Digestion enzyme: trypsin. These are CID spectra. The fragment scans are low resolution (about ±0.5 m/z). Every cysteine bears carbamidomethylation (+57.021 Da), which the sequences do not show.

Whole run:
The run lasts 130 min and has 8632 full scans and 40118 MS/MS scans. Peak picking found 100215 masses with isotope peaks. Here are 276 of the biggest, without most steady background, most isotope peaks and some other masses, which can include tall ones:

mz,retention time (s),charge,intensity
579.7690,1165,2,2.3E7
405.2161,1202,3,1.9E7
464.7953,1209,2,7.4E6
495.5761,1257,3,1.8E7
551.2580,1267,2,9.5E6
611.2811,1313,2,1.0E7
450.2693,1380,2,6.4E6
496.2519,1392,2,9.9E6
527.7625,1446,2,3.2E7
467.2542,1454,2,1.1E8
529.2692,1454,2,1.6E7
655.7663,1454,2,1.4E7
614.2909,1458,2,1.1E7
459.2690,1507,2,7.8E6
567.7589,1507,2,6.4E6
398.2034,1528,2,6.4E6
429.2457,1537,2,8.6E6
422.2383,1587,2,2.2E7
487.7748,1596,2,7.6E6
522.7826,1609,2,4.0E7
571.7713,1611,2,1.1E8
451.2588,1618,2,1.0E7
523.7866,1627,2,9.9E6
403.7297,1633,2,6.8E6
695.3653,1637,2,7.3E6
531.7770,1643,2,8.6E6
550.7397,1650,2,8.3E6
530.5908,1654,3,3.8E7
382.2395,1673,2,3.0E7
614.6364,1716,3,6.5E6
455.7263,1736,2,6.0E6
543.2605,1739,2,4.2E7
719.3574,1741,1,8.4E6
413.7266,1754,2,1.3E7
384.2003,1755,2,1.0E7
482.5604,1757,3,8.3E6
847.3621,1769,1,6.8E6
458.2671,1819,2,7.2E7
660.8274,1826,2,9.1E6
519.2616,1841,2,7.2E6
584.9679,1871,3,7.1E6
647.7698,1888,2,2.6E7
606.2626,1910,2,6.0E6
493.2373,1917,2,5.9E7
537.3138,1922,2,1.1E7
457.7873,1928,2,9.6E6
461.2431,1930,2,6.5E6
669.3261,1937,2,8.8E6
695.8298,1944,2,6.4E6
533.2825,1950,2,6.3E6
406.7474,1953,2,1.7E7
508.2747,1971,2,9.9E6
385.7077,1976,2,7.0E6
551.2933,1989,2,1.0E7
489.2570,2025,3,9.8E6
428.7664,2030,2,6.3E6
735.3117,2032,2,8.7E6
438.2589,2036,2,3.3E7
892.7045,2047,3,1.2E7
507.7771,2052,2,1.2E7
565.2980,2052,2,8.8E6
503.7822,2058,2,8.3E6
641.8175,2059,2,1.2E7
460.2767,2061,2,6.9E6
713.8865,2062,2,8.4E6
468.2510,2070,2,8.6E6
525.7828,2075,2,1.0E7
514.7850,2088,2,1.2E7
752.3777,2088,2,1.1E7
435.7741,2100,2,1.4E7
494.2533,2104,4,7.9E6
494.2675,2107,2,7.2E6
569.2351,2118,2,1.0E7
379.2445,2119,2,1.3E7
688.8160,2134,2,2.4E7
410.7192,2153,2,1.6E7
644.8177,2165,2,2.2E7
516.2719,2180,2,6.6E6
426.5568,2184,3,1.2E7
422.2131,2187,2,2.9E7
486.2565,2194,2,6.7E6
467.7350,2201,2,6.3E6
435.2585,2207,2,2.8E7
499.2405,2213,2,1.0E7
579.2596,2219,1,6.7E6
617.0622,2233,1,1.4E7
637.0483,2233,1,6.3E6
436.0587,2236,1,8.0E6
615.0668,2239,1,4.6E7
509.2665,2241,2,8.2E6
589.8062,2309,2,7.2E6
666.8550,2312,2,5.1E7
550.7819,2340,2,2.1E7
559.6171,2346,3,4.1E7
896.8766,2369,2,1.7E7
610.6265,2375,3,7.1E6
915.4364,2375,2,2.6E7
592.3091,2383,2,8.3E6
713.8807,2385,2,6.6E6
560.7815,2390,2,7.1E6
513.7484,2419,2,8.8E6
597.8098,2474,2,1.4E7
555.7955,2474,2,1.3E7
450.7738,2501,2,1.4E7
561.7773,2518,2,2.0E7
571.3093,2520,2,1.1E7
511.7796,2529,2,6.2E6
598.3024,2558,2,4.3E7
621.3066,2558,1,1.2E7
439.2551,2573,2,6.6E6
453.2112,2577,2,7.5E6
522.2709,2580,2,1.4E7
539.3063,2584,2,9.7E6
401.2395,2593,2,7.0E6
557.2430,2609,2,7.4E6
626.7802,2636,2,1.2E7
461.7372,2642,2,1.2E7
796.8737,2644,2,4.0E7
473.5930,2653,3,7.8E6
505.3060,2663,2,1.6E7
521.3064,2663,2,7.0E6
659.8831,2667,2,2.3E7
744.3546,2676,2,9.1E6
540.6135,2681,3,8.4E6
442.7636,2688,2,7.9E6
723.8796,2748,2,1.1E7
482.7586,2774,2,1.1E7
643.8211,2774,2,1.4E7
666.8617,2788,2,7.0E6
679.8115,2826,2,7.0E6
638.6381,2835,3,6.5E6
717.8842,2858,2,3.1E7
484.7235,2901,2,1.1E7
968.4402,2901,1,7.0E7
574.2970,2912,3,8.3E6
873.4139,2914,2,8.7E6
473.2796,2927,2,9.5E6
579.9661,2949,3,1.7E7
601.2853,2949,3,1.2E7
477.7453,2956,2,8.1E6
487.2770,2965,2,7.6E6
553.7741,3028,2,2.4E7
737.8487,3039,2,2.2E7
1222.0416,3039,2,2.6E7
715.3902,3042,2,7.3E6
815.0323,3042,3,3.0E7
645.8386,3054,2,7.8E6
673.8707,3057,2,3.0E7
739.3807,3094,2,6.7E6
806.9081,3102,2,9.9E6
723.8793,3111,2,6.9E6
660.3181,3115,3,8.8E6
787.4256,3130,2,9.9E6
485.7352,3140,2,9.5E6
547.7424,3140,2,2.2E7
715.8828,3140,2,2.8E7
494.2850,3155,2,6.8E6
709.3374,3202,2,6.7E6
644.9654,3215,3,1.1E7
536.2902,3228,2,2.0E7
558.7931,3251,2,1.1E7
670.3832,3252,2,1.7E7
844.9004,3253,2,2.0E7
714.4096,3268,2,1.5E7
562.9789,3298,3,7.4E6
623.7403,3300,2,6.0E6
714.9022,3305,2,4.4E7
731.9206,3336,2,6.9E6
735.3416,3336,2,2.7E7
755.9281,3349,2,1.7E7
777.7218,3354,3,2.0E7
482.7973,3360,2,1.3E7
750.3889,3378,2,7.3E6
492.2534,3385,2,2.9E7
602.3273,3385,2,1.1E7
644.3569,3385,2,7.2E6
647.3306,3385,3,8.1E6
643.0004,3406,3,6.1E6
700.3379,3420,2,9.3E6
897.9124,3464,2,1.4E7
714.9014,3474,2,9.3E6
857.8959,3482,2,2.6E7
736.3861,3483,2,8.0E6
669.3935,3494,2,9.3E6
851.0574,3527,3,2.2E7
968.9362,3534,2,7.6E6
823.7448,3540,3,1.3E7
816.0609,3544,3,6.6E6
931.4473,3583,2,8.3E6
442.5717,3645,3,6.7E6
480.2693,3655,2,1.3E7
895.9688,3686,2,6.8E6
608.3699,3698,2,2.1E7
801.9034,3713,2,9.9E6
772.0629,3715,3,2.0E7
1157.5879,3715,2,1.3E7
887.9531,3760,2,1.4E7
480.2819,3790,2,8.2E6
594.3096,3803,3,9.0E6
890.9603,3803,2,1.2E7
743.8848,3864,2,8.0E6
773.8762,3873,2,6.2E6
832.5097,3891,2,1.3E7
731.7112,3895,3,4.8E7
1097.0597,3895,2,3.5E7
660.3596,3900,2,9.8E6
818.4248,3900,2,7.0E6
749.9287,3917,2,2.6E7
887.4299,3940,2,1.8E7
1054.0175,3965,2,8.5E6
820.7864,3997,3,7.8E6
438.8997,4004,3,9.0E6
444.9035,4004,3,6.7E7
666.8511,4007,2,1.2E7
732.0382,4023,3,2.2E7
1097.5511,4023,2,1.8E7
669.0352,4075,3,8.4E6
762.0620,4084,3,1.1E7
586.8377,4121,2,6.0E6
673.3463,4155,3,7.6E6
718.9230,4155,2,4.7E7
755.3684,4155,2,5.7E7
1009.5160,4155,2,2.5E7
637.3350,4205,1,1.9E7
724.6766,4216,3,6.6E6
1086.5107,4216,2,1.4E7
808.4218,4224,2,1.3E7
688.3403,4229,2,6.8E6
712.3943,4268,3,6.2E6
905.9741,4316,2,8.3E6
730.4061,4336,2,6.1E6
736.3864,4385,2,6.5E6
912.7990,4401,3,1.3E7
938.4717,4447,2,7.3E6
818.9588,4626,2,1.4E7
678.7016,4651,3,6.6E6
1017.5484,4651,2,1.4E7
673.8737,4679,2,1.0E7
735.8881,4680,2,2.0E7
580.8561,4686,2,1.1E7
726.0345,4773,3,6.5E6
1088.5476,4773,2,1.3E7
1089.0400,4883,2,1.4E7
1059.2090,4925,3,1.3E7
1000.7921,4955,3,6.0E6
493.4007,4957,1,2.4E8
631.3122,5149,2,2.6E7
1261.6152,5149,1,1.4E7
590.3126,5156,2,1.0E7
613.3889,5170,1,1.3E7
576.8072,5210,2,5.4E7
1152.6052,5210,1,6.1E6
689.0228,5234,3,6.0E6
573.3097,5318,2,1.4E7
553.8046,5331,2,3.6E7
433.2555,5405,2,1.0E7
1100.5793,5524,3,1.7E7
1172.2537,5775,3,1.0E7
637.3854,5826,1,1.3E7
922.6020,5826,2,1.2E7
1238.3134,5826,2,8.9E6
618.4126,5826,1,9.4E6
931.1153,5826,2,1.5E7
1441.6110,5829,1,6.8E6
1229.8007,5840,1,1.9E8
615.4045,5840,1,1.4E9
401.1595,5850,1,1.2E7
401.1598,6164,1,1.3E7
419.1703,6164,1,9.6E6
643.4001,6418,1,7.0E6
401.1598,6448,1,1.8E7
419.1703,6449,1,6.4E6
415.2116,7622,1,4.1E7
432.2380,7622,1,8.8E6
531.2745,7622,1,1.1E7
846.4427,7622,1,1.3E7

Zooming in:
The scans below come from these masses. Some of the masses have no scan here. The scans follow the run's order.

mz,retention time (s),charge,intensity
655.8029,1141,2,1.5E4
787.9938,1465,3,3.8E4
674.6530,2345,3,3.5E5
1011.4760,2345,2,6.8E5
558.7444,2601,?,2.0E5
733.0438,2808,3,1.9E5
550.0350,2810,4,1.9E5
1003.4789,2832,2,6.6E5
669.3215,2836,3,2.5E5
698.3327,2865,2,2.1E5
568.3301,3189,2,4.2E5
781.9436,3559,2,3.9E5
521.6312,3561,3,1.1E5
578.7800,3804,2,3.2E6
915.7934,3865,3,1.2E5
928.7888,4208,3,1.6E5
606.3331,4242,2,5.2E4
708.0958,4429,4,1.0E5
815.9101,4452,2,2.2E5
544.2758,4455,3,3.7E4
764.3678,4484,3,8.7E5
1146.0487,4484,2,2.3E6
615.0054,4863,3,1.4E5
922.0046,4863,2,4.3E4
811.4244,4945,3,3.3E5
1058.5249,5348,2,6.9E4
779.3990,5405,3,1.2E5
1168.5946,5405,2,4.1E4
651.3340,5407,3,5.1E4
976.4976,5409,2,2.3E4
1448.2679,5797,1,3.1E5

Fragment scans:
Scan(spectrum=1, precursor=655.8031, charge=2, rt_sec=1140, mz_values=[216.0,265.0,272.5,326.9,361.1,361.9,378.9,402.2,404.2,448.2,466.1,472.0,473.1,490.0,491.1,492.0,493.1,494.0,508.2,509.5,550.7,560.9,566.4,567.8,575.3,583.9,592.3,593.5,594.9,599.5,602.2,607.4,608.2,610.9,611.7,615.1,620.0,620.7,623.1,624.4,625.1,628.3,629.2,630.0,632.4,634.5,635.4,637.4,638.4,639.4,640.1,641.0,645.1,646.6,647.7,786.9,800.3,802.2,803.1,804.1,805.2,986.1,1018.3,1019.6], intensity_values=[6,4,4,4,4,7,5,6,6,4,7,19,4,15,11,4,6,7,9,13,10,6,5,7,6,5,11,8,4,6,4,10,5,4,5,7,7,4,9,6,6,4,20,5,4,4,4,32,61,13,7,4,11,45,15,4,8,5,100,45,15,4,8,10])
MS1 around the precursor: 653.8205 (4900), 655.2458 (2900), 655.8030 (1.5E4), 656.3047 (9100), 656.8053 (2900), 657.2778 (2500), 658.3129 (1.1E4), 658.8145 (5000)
Peak identities: y7 803.1 | y7 M+1 804.1 | prec-H2O(2+) 646.6 | b4-H2O 490.0 | y9(2+) 509.5 | y5 592.3 | b4 508.2 | y9 1018.3 | b3-H2O 361.9 | y3 404.2 | b7-H2O 802.2 | a2 265.0
Best match: EYSQPNTSTQR, 0.99

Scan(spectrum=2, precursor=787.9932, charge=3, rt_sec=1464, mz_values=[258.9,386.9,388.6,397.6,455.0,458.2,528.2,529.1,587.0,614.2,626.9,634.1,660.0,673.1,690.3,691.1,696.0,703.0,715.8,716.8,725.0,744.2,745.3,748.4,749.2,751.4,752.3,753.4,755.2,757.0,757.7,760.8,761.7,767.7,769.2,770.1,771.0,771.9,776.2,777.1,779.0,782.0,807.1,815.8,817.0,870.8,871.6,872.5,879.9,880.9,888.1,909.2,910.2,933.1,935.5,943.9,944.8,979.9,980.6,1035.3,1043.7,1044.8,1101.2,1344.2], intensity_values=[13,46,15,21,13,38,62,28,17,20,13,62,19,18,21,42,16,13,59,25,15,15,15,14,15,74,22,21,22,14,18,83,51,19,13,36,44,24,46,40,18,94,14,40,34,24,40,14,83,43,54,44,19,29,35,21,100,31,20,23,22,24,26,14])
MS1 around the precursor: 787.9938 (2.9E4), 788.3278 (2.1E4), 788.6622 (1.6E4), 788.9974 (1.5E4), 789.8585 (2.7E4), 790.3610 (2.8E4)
Peak identities: y16(2+) 944.8 | prec-H2O(3+) 782.0 | y15(2+) 879.9 | y13(2+) 751.4 | y5 528.2 | y11(2+) 634.1 | y12(2+) 715.8 | y8 909.2 | y14(2+) 815.8 | y17(2+) 979.9 | y5 M+1 529.1 | y18(2+) 1043.7 | y8 M+1 910.2 | y15(3+) or b5-NH3 587.0
Best match: QM[+15.9949]QAEQEAYNEDDEHPGAQR, 0.99

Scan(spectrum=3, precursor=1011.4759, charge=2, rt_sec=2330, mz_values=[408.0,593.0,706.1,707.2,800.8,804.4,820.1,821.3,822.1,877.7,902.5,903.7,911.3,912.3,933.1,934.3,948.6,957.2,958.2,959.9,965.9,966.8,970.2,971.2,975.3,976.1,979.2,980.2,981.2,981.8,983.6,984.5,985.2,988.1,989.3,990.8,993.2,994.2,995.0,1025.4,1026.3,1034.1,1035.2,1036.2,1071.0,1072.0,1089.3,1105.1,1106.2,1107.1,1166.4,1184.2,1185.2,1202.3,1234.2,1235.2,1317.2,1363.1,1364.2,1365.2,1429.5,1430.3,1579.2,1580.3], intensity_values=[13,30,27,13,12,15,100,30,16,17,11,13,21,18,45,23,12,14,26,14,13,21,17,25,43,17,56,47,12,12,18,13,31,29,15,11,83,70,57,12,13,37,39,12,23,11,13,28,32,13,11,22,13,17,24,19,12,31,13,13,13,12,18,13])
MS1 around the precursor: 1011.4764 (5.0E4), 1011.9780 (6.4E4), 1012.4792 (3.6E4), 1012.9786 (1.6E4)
Peak identities: y7 820.1 | y8 933.1 | y9 1034.1 | y5 593.0 | y7 M+1 821.3 | b10 988.1 | y10 1105.1 | y6 706.1 | b10-NH3 971.2 | y11 1234.2 | b11-H2O 1071.0 | b12-H2O 1184.2 | y17(2+) 911.3 | y11 M+1 1235.2 | b12 1202.3 | b10-H2O 970.2 | b10 M+1 989.3 | b14 1429.5 | y3 408.0 | b12-H2O M+1 1185.2 | y6 M+1 707.2 | b11 1089.3 | b11-H2O M+1 1072.0
Best match: LSGGQSEEEATLNLNAM[+15.9949]NK, 0.99

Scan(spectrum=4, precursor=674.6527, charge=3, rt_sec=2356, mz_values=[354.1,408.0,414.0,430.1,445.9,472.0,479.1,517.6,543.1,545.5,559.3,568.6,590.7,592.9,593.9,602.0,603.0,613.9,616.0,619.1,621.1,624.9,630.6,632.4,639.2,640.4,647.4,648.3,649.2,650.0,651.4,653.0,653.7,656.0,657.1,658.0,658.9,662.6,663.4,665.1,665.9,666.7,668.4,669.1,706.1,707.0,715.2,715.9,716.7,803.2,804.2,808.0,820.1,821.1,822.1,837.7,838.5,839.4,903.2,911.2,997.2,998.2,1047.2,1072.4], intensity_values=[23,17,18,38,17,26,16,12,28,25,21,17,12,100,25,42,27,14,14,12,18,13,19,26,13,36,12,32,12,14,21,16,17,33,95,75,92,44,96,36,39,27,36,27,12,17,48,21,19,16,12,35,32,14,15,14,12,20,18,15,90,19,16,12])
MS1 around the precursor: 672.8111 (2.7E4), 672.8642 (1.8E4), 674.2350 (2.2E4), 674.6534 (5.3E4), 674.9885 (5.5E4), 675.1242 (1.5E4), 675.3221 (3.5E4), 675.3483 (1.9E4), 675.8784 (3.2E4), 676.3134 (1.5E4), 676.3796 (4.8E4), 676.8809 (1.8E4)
Same neutral mass as scan 3, at another charge and at about the same time. The peaks in common include scan 3's y3, y5, y6, y7 and y17(2+).
Peak identities: y5 592.9 | b7 or b13(2+) 658.9 | b14(2+) 715.2 | b12(2+) 602.0 | prec-H2O(3+) 668.4 | b16(2+) 808.0 | y7 820.1 | y5 M+1 593.9 | y3 408.0 | y4 479.1 | y17(2+) 911.2 | y7 M+1 821.1 | y6 706.1 | y9(2+) 517.6
Best match: LSGGQSEEEATLNLNAM[+15.9949]NK, 0.75

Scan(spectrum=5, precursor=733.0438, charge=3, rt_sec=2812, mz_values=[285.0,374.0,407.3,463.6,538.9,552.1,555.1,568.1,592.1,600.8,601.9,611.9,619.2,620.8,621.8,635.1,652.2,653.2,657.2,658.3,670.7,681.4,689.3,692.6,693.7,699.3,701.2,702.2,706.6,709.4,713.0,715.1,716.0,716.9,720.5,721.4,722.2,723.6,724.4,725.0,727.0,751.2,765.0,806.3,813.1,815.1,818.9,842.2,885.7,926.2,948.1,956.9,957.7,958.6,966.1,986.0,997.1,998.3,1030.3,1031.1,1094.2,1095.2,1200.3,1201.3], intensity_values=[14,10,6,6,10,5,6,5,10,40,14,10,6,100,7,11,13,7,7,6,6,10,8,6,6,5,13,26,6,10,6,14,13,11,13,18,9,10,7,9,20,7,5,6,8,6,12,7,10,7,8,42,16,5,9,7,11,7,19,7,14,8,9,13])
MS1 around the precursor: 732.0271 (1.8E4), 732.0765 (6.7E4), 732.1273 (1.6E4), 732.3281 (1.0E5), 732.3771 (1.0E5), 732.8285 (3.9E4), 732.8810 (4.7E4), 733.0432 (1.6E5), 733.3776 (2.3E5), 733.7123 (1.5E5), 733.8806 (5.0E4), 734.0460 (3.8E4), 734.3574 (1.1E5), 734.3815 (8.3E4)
Peak identities: y17(2+) 956.9 | y10(2+) 600.8 | prec-H2O(3+) 727.0 | y18(2+) 1030.3 | b2 285.0 | b10 1094.2 | y5 652.2 | y5-NH3 635.1 | b9 997.1 | y4 538.9 | b13(2+) 723.6 | y10 1200.3 | b10 M+1 1095.2 | b7 813.1 | y6 751.2 | b9 M+1 998.3 | y5 M+1 653.2 | b8 926.2 | y14(2+) 806.3 | b8(2+) 463.6 | y12(2+) 692.6 | y9(2+) 552.1 | b5-H2O 568.1
Best match: HFTEAINLAPTNHVLYSNR, 0.99

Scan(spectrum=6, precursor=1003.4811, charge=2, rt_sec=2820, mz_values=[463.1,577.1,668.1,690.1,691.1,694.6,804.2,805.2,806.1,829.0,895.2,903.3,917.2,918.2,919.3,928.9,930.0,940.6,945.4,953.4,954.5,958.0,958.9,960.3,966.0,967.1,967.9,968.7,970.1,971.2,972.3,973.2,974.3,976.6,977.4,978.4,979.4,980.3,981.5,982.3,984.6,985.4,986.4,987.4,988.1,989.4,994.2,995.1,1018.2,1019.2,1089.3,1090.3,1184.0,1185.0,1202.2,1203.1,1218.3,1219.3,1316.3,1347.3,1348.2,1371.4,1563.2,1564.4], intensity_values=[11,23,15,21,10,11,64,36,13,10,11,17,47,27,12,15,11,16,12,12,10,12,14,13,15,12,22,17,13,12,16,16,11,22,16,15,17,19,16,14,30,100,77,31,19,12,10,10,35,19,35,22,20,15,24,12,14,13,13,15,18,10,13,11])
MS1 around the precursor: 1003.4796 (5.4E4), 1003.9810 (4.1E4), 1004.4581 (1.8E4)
Against scan 3, this peptide measures about 15.99 Da lighter. Shared peaks include scan 3's b12. Moved by the same mass: that scan's y5 to 577.1, y6 to 690.1, y7 to 804.2, y9 to 1018.2, y10 to 1089.3.
Peak identities: y7 804.2 | y8 or b9 917.2 | y7 M+1 805.2 | y10 1089.3 | y9 1018.2 | b12 1202.2 | y5 577.1 | y10 M+1 1090.3 | y6 690.1 | y9 M+1 1019.2 | y17(2+) 903.3 | y12 1347.3 | y11 1218.3 | y11 M+1 1219.3 | b13 1316.3 | b10-H2O 970.1 | b12 M+1 1203.1 | y4 463.1 | y6 M+1 691.1 | prec-H2O(2+) 994.2
Best match: LSGGQSEEEATLNLNAMNK, 0.99

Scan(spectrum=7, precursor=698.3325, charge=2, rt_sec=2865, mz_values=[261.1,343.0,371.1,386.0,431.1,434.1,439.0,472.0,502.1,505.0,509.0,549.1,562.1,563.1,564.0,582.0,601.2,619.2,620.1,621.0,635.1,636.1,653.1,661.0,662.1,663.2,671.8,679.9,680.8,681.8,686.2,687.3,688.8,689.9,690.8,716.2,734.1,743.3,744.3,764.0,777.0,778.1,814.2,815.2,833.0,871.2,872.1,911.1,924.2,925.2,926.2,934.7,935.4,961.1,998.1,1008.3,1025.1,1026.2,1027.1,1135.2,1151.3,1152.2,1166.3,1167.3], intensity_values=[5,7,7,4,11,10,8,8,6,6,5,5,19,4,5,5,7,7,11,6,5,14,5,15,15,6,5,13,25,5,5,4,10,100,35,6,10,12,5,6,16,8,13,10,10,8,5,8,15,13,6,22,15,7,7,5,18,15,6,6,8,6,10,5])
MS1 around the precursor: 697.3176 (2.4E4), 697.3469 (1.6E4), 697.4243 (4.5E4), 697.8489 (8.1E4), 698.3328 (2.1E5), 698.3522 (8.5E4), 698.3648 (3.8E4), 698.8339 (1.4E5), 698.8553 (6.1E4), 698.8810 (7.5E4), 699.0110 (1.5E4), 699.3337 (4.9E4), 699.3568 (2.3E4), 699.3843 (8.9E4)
Peak identities: prec-NH3(2+) 689.9 | y9 1025.1 | y7 777.0 | y6 662.1 | y9 M+1 1026.2 | y8 924.2 | y4 431.1 | y11(2+) 620.1 | b7 734.1 | y7 M+1 778.1 | b5 472.0 | b4 371.1 | b6 619.2 | a4 343.0 | b6-H2O 601.2 | y6 M+1 663.2 | b11 1135.2 | b7-H2O 716.2 | y5 502.1 | y2 261.1 | y9-NH3 1008.3
Best match: GVDVTFDCAGLNK, 0.99

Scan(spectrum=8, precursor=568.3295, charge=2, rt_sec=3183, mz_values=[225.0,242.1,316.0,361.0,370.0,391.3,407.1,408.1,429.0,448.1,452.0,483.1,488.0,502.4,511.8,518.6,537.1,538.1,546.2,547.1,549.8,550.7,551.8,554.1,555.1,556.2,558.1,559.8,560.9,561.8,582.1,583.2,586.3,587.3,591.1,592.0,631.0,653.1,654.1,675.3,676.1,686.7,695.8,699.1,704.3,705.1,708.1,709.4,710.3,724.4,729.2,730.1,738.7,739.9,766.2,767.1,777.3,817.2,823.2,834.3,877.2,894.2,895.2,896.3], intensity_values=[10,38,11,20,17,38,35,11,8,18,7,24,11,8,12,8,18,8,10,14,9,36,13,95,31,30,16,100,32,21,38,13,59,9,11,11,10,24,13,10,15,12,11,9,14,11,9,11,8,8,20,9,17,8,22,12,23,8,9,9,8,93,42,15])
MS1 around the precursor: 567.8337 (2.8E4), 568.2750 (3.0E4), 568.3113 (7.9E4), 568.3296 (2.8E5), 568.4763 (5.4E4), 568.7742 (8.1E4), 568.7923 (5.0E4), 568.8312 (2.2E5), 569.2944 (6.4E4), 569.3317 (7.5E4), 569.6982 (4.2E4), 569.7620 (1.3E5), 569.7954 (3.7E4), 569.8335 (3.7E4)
Peak identities: y4 554.1 | y7 894.2 | y7 M+1 895.2 | y3 391.3 | b5 582.1 | b2 242.1 | y4 M+1 555.1 | y5 653.1 | b4 483.1 | y6 766.2 | y4-NH3 537.1 | b3 370.0 | b5 M+1 583.2 | y5 M+1 654.1 | y6 M+1 767.1 | y8(2+) 511.8 | b2-NH3 225.0 | y4-NH3 M+1 538.1 | y7-NH3 877.2
Best match: LQQIVYPFK, 0.80; LQQLVFPYK, 0.05

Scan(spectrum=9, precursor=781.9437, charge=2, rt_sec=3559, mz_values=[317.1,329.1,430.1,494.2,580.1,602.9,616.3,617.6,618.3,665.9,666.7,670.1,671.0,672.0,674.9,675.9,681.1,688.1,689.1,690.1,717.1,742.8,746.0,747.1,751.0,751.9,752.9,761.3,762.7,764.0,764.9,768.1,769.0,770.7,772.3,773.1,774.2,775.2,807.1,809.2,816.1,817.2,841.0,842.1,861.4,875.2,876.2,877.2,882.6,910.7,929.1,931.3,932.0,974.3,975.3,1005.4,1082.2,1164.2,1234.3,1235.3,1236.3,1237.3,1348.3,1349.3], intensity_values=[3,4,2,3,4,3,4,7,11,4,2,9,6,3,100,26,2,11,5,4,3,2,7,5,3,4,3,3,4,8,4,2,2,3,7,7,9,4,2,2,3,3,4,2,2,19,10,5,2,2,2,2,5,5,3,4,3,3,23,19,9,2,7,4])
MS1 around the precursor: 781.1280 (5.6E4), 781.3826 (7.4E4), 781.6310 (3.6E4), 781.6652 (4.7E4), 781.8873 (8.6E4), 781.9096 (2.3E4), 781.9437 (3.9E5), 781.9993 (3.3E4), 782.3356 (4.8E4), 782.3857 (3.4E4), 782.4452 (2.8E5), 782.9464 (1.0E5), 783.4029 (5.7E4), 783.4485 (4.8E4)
Peak identities: y13(2+) 674.9 | y12 1234.3 | y12 M+1 1235.3 | y9 875.2 | b6 688.1 | y12(2+) 618.3 | y9 M+1 876.2 | y8 774.2 | b6-H2O 670.1 | y13 1348.3 | b6 M+1 689.1 | y10 974.3 | y6 616.3 | b3 329.1 | y13 M+1 1349.3 | y8 M+1 775.2 | y10 M+1 975.3 | y7 717.1 | y3 317.1 | y4 430.1 | b9-H2O 929.1
Best match: TLNPYVTGTSVIGIK, 0.99

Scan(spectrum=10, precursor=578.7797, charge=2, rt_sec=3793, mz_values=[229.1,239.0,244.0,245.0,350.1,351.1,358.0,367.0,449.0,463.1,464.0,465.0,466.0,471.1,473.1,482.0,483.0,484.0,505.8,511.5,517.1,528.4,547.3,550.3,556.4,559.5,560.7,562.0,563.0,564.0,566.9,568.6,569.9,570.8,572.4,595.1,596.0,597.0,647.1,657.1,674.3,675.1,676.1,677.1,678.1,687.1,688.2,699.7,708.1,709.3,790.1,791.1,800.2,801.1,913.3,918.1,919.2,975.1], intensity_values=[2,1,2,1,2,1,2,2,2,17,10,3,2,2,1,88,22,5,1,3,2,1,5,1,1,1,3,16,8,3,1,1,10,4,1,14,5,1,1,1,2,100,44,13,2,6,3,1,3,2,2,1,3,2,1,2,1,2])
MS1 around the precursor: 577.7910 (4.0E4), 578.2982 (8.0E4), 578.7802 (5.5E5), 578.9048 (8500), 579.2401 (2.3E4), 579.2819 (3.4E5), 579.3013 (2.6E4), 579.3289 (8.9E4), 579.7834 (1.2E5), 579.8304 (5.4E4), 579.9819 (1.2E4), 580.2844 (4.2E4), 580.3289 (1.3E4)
Peak identities: b6 675.1 | y4 482.0 | b6 M+1 676.1 | y4 M+1 483.0 | b5 562.0 | y5 595.1 | prec-H2O(2+) 569.9 | b5 M+1 563.0 | y5 M+1 596.0 | y6 708.1 | y3-NH3 350.1
Best match: LGDYLIDQGY, 0.75; IGDYLIDQGY, 0.25

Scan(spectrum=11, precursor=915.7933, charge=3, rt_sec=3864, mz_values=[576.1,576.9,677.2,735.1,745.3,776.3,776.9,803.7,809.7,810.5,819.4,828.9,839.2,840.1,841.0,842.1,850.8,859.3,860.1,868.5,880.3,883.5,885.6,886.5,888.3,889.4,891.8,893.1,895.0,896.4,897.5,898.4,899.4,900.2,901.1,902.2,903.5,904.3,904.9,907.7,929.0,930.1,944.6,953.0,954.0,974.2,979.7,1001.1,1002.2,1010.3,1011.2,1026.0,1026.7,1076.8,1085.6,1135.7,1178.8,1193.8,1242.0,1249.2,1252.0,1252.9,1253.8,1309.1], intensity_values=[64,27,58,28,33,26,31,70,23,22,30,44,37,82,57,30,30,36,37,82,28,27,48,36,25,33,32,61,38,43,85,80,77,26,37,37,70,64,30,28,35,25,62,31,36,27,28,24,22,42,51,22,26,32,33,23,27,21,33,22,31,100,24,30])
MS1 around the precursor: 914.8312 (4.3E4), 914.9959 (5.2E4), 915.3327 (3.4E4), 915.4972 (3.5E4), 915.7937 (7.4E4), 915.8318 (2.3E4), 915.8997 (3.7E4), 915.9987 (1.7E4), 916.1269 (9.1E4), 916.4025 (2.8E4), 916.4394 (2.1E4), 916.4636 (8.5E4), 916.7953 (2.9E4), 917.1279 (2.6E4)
Peak identities: y24(2+) 1252.9 | y8 840.1 | b16(2+) 868.5 | y6 576.1 | y7 677.2 | y8 M+1 841.0 | y10 1010.3 | y16(2+) 839.2 | b20(2+) 1085.6 | y25(2+) 1309.1 | b6-NH3 735.1 | y6 M+1 576.9 | y23(2+) 1178.8 | b17-NH3(2+) or b17-H2O(2+) 888.3 | b15-H2O(2+) 809.7 | y22(2+) 1135.7 | b19-H2O(2+) 1026.0
Best match: QIFSEFTGGTKPVDEVGLYTGTGDVK, 0.90

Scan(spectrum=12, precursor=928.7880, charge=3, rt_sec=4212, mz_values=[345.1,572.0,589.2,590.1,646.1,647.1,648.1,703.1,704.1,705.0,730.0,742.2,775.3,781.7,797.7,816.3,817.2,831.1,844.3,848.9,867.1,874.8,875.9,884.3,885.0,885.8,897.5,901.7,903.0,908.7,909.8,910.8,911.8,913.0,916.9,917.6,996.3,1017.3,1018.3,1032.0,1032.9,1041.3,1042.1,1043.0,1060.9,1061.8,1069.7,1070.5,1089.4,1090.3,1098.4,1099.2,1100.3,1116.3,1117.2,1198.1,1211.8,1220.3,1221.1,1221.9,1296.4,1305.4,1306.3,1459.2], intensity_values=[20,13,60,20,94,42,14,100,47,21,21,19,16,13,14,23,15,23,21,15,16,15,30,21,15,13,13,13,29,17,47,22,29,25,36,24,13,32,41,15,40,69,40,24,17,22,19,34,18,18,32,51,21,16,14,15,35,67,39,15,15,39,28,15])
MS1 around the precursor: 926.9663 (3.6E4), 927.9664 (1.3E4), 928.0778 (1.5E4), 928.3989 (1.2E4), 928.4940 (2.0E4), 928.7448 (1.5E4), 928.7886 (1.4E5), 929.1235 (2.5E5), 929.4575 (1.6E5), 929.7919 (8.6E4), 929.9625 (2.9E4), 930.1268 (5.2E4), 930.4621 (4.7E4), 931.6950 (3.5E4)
Peak identities: y7 703.1 | y6 646.1 | b19(2+) 1041.3 | b23(2+) 1220.3 | y5 589.2 | y7 M+1 704.1 | y6 M+1 647.1 | b25(2+) 1305.4 | b20(2+) 1070.5 | y10 1017.3 | b21(2+) 1098.4 | y8 816.3 | b16(2+) 884.3 | y5 M+1 590.1 | y3 345.1 | b21-H2O(2+) 1089.4 | b20-H2O(2+) 1060.9 | y11 1116.3 | b25-H2O(2+) 1296.4 | y8 M+1 817.2 | y11 M+1 1117.2 | b5 572.0
Best match: ENSLKPEDYEGGTFTVSNLGGPFGIR, 0.90

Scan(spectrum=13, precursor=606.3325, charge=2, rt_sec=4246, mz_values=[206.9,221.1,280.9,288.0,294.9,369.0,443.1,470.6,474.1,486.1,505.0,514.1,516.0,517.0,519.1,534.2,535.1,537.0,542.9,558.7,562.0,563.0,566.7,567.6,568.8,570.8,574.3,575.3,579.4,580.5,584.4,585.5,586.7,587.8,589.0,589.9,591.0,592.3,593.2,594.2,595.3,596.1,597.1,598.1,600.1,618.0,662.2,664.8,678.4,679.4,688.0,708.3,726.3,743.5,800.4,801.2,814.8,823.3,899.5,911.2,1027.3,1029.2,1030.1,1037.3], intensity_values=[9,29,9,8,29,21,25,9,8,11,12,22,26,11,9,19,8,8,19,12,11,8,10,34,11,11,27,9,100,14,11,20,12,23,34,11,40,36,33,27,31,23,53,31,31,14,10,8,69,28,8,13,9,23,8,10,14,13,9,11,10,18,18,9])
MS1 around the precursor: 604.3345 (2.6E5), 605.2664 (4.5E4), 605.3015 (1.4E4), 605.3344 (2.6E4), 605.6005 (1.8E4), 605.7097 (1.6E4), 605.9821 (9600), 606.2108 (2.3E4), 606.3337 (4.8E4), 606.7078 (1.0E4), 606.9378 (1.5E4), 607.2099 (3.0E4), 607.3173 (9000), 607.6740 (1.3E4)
Peak identities: y5 678.4 | prec-H2O(2+) 597.1 | b6 591.0 | y5 M+1 679.4 | b5 534.2 | y9(2+) 570.8 | b9 1037.3 | b5 M+1 535.1 | y3 474.1 | y2 288.0
Best match: AIYSVGFWIR, 0.98

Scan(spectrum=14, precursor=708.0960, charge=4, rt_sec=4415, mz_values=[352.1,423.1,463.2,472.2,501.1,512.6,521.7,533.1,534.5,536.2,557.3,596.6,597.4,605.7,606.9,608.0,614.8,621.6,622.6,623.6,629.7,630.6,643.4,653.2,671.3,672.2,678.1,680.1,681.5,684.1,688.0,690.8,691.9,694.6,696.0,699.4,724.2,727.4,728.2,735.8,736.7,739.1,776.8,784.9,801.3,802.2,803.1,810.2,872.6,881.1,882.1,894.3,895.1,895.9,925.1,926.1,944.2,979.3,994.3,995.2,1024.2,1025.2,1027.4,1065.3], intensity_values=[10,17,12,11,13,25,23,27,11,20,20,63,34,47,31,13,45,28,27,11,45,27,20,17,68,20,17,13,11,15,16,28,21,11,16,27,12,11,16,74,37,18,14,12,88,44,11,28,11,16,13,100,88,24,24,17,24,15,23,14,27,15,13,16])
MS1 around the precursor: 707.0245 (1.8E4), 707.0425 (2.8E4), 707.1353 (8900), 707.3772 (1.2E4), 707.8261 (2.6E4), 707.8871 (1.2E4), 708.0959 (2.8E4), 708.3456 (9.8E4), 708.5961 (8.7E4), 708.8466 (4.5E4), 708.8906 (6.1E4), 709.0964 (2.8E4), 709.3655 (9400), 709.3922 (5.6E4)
Peak identities: y15(2+) or b16(2+) 894.3 | y14(2+) 801.3 | y13(2+) 735.8 | y12(2+) 671.3 | b11(2+) 614.8 | y16(3+) 629.7 | y16(2+) 944.2 | b10(2+) or y9(2+) 521.7 | b9(2+) 472.2
Best match: EGKPM[+15.9949]AELAVWMEVEAHQFEPVASK, 0.99

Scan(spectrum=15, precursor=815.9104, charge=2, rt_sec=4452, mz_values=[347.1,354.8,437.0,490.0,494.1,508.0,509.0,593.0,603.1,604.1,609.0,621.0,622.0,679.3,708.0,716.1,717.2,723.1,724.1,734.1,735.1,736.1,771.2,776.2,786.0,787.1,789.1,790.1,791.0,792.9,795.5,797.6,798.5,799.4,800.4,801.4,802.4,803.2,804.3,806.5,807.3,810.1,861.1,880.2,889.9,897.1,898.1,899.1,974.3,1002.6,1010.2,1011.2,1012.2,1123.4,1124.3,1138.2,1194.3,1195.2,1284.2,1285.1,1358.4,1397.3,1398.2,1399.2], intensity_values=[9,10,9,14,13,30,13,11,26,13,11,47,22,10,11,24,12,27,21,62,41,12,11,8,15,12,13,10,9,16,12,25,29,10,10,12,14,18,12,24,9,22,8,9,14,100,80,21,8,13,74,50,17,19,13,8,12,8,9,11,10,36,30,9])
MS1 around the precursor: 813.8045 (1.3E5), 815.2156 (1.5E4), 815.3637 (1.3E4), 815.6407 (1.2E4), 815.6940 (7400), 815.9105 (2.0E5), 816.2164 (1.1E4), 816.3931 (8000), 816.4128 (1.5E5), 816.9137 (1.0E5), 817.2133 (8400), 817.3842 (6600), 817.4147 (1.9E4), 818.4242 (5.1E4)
Peak identities: y8 897.1 | y9 1010.2 | b6 734.1 | y9 M+1 1011.2 | b5 621.0 | b4 508.0 | y6 723.1 | b5-H2O 603.1 | prec-H2O(2+) 806.5 | b6-H2O 716.1 | b5 M+1 622.0 | y7 810.1 | y10 1123.4 | b7-H2O 803.2 | b4-H2O 490.0 | b4 M+1 509.0 | y4 494.1 | b5-H2O M+1 604.1 | y10 M+1 1124.3 | y11 1194.3 | b6-H2O M+1 717.2 | b7-H2O M+1 804.3 | a5 593.0 | y5 609.0 | y12(2+) 679.3 | b3 437.0 | y3 347.1 | y8-NH3 or a8 880.2 | y11 M+1 1195.2
Best match: SWYAIISSNDFISK, 0.99

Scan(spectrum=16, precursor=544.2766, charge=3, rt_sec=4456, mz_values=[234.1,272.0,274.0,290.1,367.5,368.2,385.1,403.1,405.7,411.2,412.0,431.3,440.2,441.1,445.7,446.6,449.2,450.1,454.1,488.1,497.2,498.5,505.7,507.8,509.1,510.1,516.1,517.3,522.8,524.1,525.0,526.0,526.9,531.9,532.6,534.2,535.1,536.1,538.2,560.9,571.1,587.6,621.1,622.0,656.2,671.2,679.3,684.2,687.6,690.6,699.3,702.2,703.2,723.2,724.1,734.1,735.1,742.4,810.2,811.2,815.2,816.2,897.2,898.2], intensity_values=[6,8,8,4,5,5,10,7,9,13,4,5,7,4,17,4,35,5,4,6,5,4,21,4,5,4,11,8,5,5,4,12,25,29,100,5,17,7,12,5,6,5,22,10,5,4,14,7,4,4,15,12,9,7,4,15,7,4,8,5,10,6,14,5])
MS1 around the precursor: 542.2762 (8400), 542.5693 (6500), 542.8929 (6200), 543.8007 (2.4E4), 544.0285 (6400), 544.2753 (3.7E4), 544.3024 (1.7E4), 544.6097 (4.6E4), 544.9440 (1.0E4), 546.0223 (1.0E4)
Same neutral mass as scan 15, in a different charge state and at about the same time. Recurring here: that scan's b5, y6, y7, y8 and y12(2+).
Peak identities: y8(2+) 449.2 | b5 621.1 | y9(2+) 505.7 | b8-H2O(2+) 445.7 | b12(2+) 699.3 | b6 or b13-H2O(2+) 734.1 | y8 897.2 | y12(2+) 679.3 | b7(2+) 411.2 | prec-H2O(3+) 538.2 | b5 M+1 622.0 | y7(2+) 405.7 | b2 274.0 | y7 810.2 | y6 723.2 | y8 M+1 898.2 | y7 M+1 811.2 | y6 M+1 724.1
Best match: SWYAIISSNDFISK, 0.99

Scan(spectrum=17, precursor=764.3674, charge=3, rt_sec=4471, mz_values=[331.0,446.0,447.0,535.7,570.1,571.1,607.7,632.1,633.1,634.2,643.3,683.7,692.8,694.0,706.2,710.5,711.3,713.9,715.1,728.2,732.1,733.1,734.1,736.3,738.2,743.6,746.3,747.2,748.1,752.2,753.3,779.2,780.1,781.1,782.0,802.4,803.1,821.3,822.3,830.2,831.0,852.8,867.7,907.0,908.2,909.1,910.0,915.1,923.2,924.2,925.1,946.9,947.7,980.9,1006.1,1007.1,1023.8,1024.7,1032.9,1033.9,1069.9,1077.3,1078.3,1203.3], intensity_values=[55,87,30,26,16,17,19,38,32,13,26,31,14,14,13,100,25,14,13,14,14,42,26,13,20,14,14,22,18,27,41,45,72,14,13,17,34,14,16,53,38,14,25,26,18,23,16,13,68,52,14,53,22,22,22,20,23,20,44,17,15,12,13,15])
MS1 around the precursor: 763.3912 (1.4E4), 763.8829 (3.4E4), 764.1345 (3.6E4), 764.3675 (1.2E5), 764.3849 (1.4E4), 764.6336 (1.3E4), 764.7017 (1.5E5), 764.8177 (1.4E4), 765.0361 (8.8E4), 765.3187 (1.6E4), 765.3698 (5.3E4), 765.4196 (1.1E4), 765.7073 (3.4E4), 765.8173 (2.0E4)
Peak identities: y4 446.0 | y14(2+) 780.1 | b16(2+) 923.2 | y3 331.0 | b15(2+) 830.2 | y6 779.2 | y18(2+) 1032.9 | y5 632.1 | b13-H2O(2+) 683.7 | y4 M+1 447.0 | y8(2+) 535.7 | y11(2+) 643.3 | b17(2+) 980.9 | y10(2+) 607.7 | b5 570.1 | b15-H2O(2+) 821.3 | b13(2+) 692.8 | y13(2+) 736.3
Best match: LITELYSGEAGSYQFWDPSK, 0.99

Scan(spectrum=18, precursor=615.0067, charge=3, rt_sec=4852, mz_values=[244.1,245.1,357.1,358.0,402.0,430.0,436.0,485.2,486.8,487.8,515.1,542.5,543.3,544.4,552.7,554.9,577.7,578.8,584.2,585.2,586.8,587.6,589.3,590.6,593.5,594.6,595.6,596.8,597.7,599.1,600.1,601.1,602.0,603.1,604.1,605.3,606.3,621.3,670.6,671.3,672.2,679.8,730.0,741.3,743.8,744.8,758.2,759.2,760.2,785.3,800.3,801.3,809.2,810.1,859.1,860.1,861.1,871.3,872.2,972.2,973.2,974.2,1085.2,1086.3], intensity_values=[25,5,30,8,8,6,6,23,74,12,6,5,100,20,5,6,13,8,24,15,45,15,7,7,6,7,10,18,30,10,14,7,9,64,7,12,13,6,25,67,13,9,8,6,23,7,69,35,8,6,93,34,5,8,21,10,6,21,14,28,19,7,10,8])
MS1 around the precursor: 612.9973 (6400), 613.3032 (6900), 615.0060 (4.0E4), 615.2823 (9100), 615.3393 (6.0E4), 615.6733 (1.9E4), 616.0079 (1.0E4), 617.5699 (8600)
Peak identities: b9(2+) 543.3 | b14(2+) 800.3 | b8(2+) 486.8 | y7 758.2 | y6 671.3 | b10(2+) 586.8 | y7 M+1 759.2 | y3 357.1 | b8 972.2 | y2 244.1 | y5 584.2 | y4 485.2 | b13(2+) 743.8 | y8 871.3 | b7 859.1 | b8 M+1 973.2 | y8 M+1 872.2 | y6 M+1 672.2 | b10-H2O(2+) 577.7 | b9 1085.2 | b7 M+1 860.1 | b12(2+) 679.8 | b5 602.0 | b9 M+1 1086.3 | b6 730.0 | y3 M+1 358.0 | y8(2+) 436.0 | y7-NH3 741.3 | y14(2+) 785.3
Best match: LCSQLQELISSVQLPK, 0.99

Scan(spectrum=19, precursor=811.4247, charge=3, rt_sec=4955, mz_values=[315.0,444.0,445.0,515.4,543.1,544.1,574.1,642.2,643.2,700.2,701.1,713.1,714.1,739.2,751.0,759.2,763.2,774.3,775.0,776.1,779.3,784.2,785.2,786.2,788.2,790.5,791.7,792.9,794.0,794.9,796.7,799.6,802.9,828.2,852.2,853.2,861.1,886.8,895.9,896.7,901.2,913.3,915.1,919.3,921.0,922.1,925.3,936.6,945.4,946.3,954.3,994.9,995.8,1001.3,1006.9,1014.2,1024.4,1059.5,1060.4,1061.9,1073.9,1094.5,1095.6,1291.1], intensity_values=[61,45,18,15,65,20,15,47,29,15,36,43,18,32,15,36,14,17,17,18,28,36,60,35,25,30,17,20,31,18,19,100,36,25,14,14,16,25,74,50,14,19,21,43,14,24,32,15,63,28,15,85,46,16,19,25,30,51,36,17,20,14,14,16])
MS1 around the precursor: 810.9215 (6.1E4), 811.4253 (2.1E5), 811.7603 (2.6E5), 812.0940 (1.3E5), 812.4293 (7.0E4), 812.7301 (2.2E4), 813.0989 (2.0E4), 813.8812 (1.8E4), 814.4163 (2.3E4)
Peak identities: b21(2+) 994.9 | y18(2+) or b19(2+) 895.9 | y5 543.1 | b20(2+) 945.4 | y3 315.0 | b22(2+) 1059.5 | y6 642.2 | y4 444.0 | y7 713.1 | y16(2+) 802.9 | y8 784.2 | y21(2+) 1024.4 | y10 1014.2 | b19-H2O(2+) or y18-H2O(2+) 886.8 | b9 828.2 | y5 M+1 544.1 | y22(2+) 1073.9 | y9 913.3 | y7 M+1 714.1 | y4 M+1 445.0 | y15(2+) 774.3 | b11-H2O 954.3 | y17(2+) 852.2
Best match: TALVDAASVGSLMTTTEAAVVEAPK, 0.99

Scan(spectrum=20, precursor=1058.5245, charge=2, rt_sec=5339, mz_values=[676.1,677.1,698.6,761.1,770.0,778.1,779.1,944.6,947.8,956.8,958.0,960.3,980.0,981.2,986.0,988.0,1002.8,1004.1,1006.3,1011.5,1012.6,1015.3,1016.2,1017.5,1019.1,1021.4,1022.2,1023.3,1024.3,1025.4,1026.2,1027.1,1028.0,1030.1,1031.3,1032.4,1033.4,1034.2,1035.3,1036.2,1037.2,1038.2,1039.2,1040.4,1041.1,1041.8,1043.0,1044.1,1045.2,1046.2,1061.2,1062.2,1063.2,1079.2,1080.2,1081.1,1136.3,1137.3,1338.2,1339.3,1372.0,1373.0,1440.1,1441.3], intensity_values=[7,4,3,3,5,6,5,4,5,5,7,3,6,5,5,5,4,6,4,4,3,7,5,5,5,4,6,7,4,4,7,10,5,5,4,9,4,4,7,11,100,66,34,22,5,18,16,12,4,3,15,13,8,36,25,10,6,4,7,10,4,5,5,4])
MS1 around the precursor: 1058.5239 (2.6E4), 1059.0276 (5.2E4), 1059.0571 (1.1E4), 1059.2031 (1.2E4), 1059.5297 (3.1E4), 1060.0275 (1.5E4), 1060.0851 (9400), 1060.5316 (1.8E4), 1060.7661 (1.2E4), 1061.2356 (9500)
Peak identities: no ion series assigned
Best match: unknown

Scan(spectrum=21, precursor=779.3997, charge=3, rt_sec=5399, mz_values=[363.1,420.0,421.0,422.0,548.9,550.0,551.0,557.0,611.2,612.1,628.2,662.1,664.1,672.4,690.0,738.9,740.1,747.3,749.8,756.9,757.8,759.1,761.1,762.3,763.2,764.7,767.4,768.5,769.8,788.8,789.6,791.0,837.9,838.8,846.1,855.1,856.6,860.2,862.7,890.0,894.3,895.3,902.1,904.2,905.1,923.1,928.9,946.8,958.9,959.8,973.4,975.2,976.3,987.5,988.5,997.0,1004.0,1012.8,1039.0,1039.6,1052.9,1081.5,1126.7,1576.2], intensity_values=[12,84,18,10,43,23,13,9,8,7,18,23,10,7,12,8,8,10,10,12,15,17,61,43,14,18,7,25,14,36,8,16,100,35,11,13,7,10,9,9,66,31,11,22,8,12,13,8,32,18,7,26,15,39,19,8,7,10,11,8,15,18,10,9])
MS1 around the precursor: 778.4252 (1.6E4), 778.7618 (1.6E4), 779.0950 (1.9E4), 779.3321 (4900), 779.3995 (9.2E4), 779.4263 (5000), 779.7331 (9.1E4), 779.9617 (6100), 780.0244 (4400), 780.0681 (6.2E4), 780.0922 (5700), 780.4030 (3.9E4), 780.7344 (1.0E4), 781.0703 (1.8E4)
Peak identities: b16(2+) 837.9 | y4 420.0 | b17(2+) 894.3 | y7 761.1 | y5 548.9 | b19(2+) 987.5 | b15(2+) 788.8 | b18(2+) 958.9 | b9 975.2 | y6 662.1 | b8 904.2 | y4 M+1 421.0 | b21(2+) 1081.5 | b6 628.2 | b7 791.0 | b9 M+1 976.3 | b20(2+) 1052.9 | y16(2+) 855.1 | y3 363.1 | y8 860.2 | b5 557.0 | y17(2+) 890.0 | b8 M+1 905.1 | b14(2+) 738.9 | y18(2+) 946.8 | y9 973.4
Best match: VSQELAYLASDADLVVLEGMGR, 0.99

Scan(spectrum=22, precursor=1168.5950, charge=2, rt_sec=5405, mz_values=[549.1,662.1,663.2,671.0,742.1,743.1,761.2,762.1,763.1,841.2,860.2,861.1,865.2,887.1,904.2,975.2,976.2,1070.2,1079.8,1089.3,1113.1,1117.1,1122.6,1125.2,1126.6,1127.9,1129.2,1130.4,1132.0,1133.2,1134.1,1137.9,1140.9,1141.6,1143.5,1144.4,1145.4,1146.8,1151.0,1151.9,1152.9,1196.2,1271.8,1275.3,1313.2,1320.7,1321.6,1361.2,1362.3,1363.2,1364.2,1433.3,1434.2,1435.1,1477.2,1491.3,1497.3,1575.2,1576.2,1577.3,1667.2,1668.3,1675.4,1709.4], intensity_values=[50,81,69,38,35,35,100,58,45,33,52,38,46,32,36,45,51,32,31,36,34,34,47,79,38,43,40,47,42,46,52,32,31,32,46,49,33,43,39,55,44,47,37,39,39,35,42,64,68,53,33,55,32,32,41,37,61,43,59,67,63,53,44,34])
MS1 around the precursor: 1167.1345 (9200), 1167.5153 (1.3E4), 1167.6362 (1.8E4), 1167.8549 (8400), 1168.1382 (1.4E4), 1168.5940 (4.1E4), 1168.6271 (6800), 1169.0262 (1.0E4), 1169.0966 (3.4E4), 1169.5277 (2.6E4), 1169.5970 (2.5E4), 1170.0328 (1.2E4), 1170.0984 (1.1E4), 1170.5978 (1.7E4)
The same neutral mass as scan 21, at another charge and at about the same time. Shared peaks include scan 21's b8, b9, y5, y6, y7 and y8.
Peak identities: y7 761.2 | y6 662.1 | y7 M+1 762.1 | y8 860.2 | y5 549.1 | b9 975.2 | b8 904.2
Best match: VSQELAYLASDADLVVLEGMGR, 0.90

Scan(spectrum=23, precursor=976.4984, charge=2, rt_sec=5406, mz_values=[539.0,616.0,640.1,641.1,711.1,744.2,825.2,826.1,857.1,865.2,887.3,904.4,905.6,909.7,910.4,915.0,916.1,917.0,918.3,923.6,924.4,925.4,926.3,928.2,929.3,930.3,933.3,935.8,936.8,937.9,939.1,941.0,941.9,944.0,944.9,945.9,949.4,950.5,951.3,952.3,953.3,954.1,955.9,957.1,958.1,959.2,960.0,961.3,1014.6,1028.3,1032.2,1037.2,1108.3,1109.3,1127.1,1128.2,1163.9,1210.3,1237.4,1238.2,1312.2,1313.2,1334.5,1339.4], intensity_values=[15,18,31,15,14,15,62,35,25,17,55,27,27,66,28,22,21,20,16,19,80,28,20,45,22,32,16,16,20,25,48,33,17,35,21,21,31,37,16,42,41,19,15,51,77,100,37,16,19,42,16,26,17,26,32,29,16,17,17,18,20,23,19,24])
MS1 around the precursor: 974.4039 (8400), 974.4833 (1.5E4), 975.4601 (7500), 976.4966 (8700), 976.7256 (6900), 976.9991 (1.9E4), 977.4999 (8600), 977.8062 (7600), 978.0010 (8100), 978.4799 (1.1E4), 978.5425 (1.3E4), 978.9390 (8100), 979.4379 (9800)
Peak identities: y9 924.4 | y8 825.2 | b9 1028.3 | y8 M+1 826.1 | y6 640.1 | y9 M+1 925.4 | y10 1037.2 | y11 1108.3 | y12 1237.4 | y6 M+1 641.1 | y5 539.0 | y7 711.1
Best match: TEEELIEAIVNATTGAYK, 0.99

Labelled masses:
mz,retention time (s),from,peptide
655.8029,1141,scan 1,EYSQPNTSTQR
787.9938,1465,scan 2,QM[+15.9949]QAEQEAYNEDDEHPGAQR
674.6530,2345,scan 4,LSGGQSEEEATLNLNAM[+15.9949]NK (uncertain)
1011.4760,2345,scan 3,LSGGQSEEEATLNLNAM[+15.9949]NK
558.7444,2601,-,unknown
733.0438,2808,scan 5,HFTEAINLAPTNHVLYSNR
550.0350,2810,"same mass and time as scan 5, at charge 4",HFTEAINLAPTNHVLYSNR
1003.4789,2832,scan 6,LSGGQSEEEATLNLNAMNK
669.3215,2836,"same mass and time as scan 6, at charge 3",LSGGQSEEEATLNLNAMNK
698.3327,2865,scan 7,GVDVTFDCAGLNK
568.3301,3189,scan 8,LQQIVYPFK (uncertain)
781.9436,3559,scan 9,TLNPYVTGTSVIGIK
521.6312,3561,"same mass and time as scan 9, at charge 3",TLNPYVTGTSVIGIK
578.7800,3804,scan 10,LGDYLIDQGY (I or L uncertain)
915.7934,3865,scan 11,QIFSEFTGGTKPVDEVGLYTGTGDVK
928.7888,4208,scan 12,ENSLKPEDYEGGTFTVSNLGGPFGIR
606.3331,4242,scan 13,AIYSVGFWIR
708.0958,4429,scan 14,EGKPM[+15.9949]AELAVWMEVEAHQFEPVASK
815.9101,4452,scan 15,SWYAIISSNDFISK
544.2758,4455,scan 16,SWYAIISSNDFISK
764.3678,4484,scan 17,LITELYSGEAGSYQFWDPSK
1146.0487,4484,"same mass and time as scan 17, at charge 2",LITELYSGEAGSYQFWDPSK
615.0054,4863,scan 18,LCSQLQELISSVQLPK
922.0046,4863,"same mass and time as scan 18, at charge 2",LCSQLQELISSVQLPK
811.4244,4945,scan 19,TALVDAASVGSLMTTTEAAVVEAPK
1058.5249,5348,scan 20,unknown
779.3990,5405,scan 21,VSQELAYLASDADLVVLEGMGR
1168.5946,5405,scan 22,VSQELAYLASDADLVVLEGMGR
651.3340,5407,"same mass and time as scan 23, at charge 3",TEEELIEAIVNATTGAYK
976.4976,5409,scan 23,TEEELIEAIVNATTGAYK
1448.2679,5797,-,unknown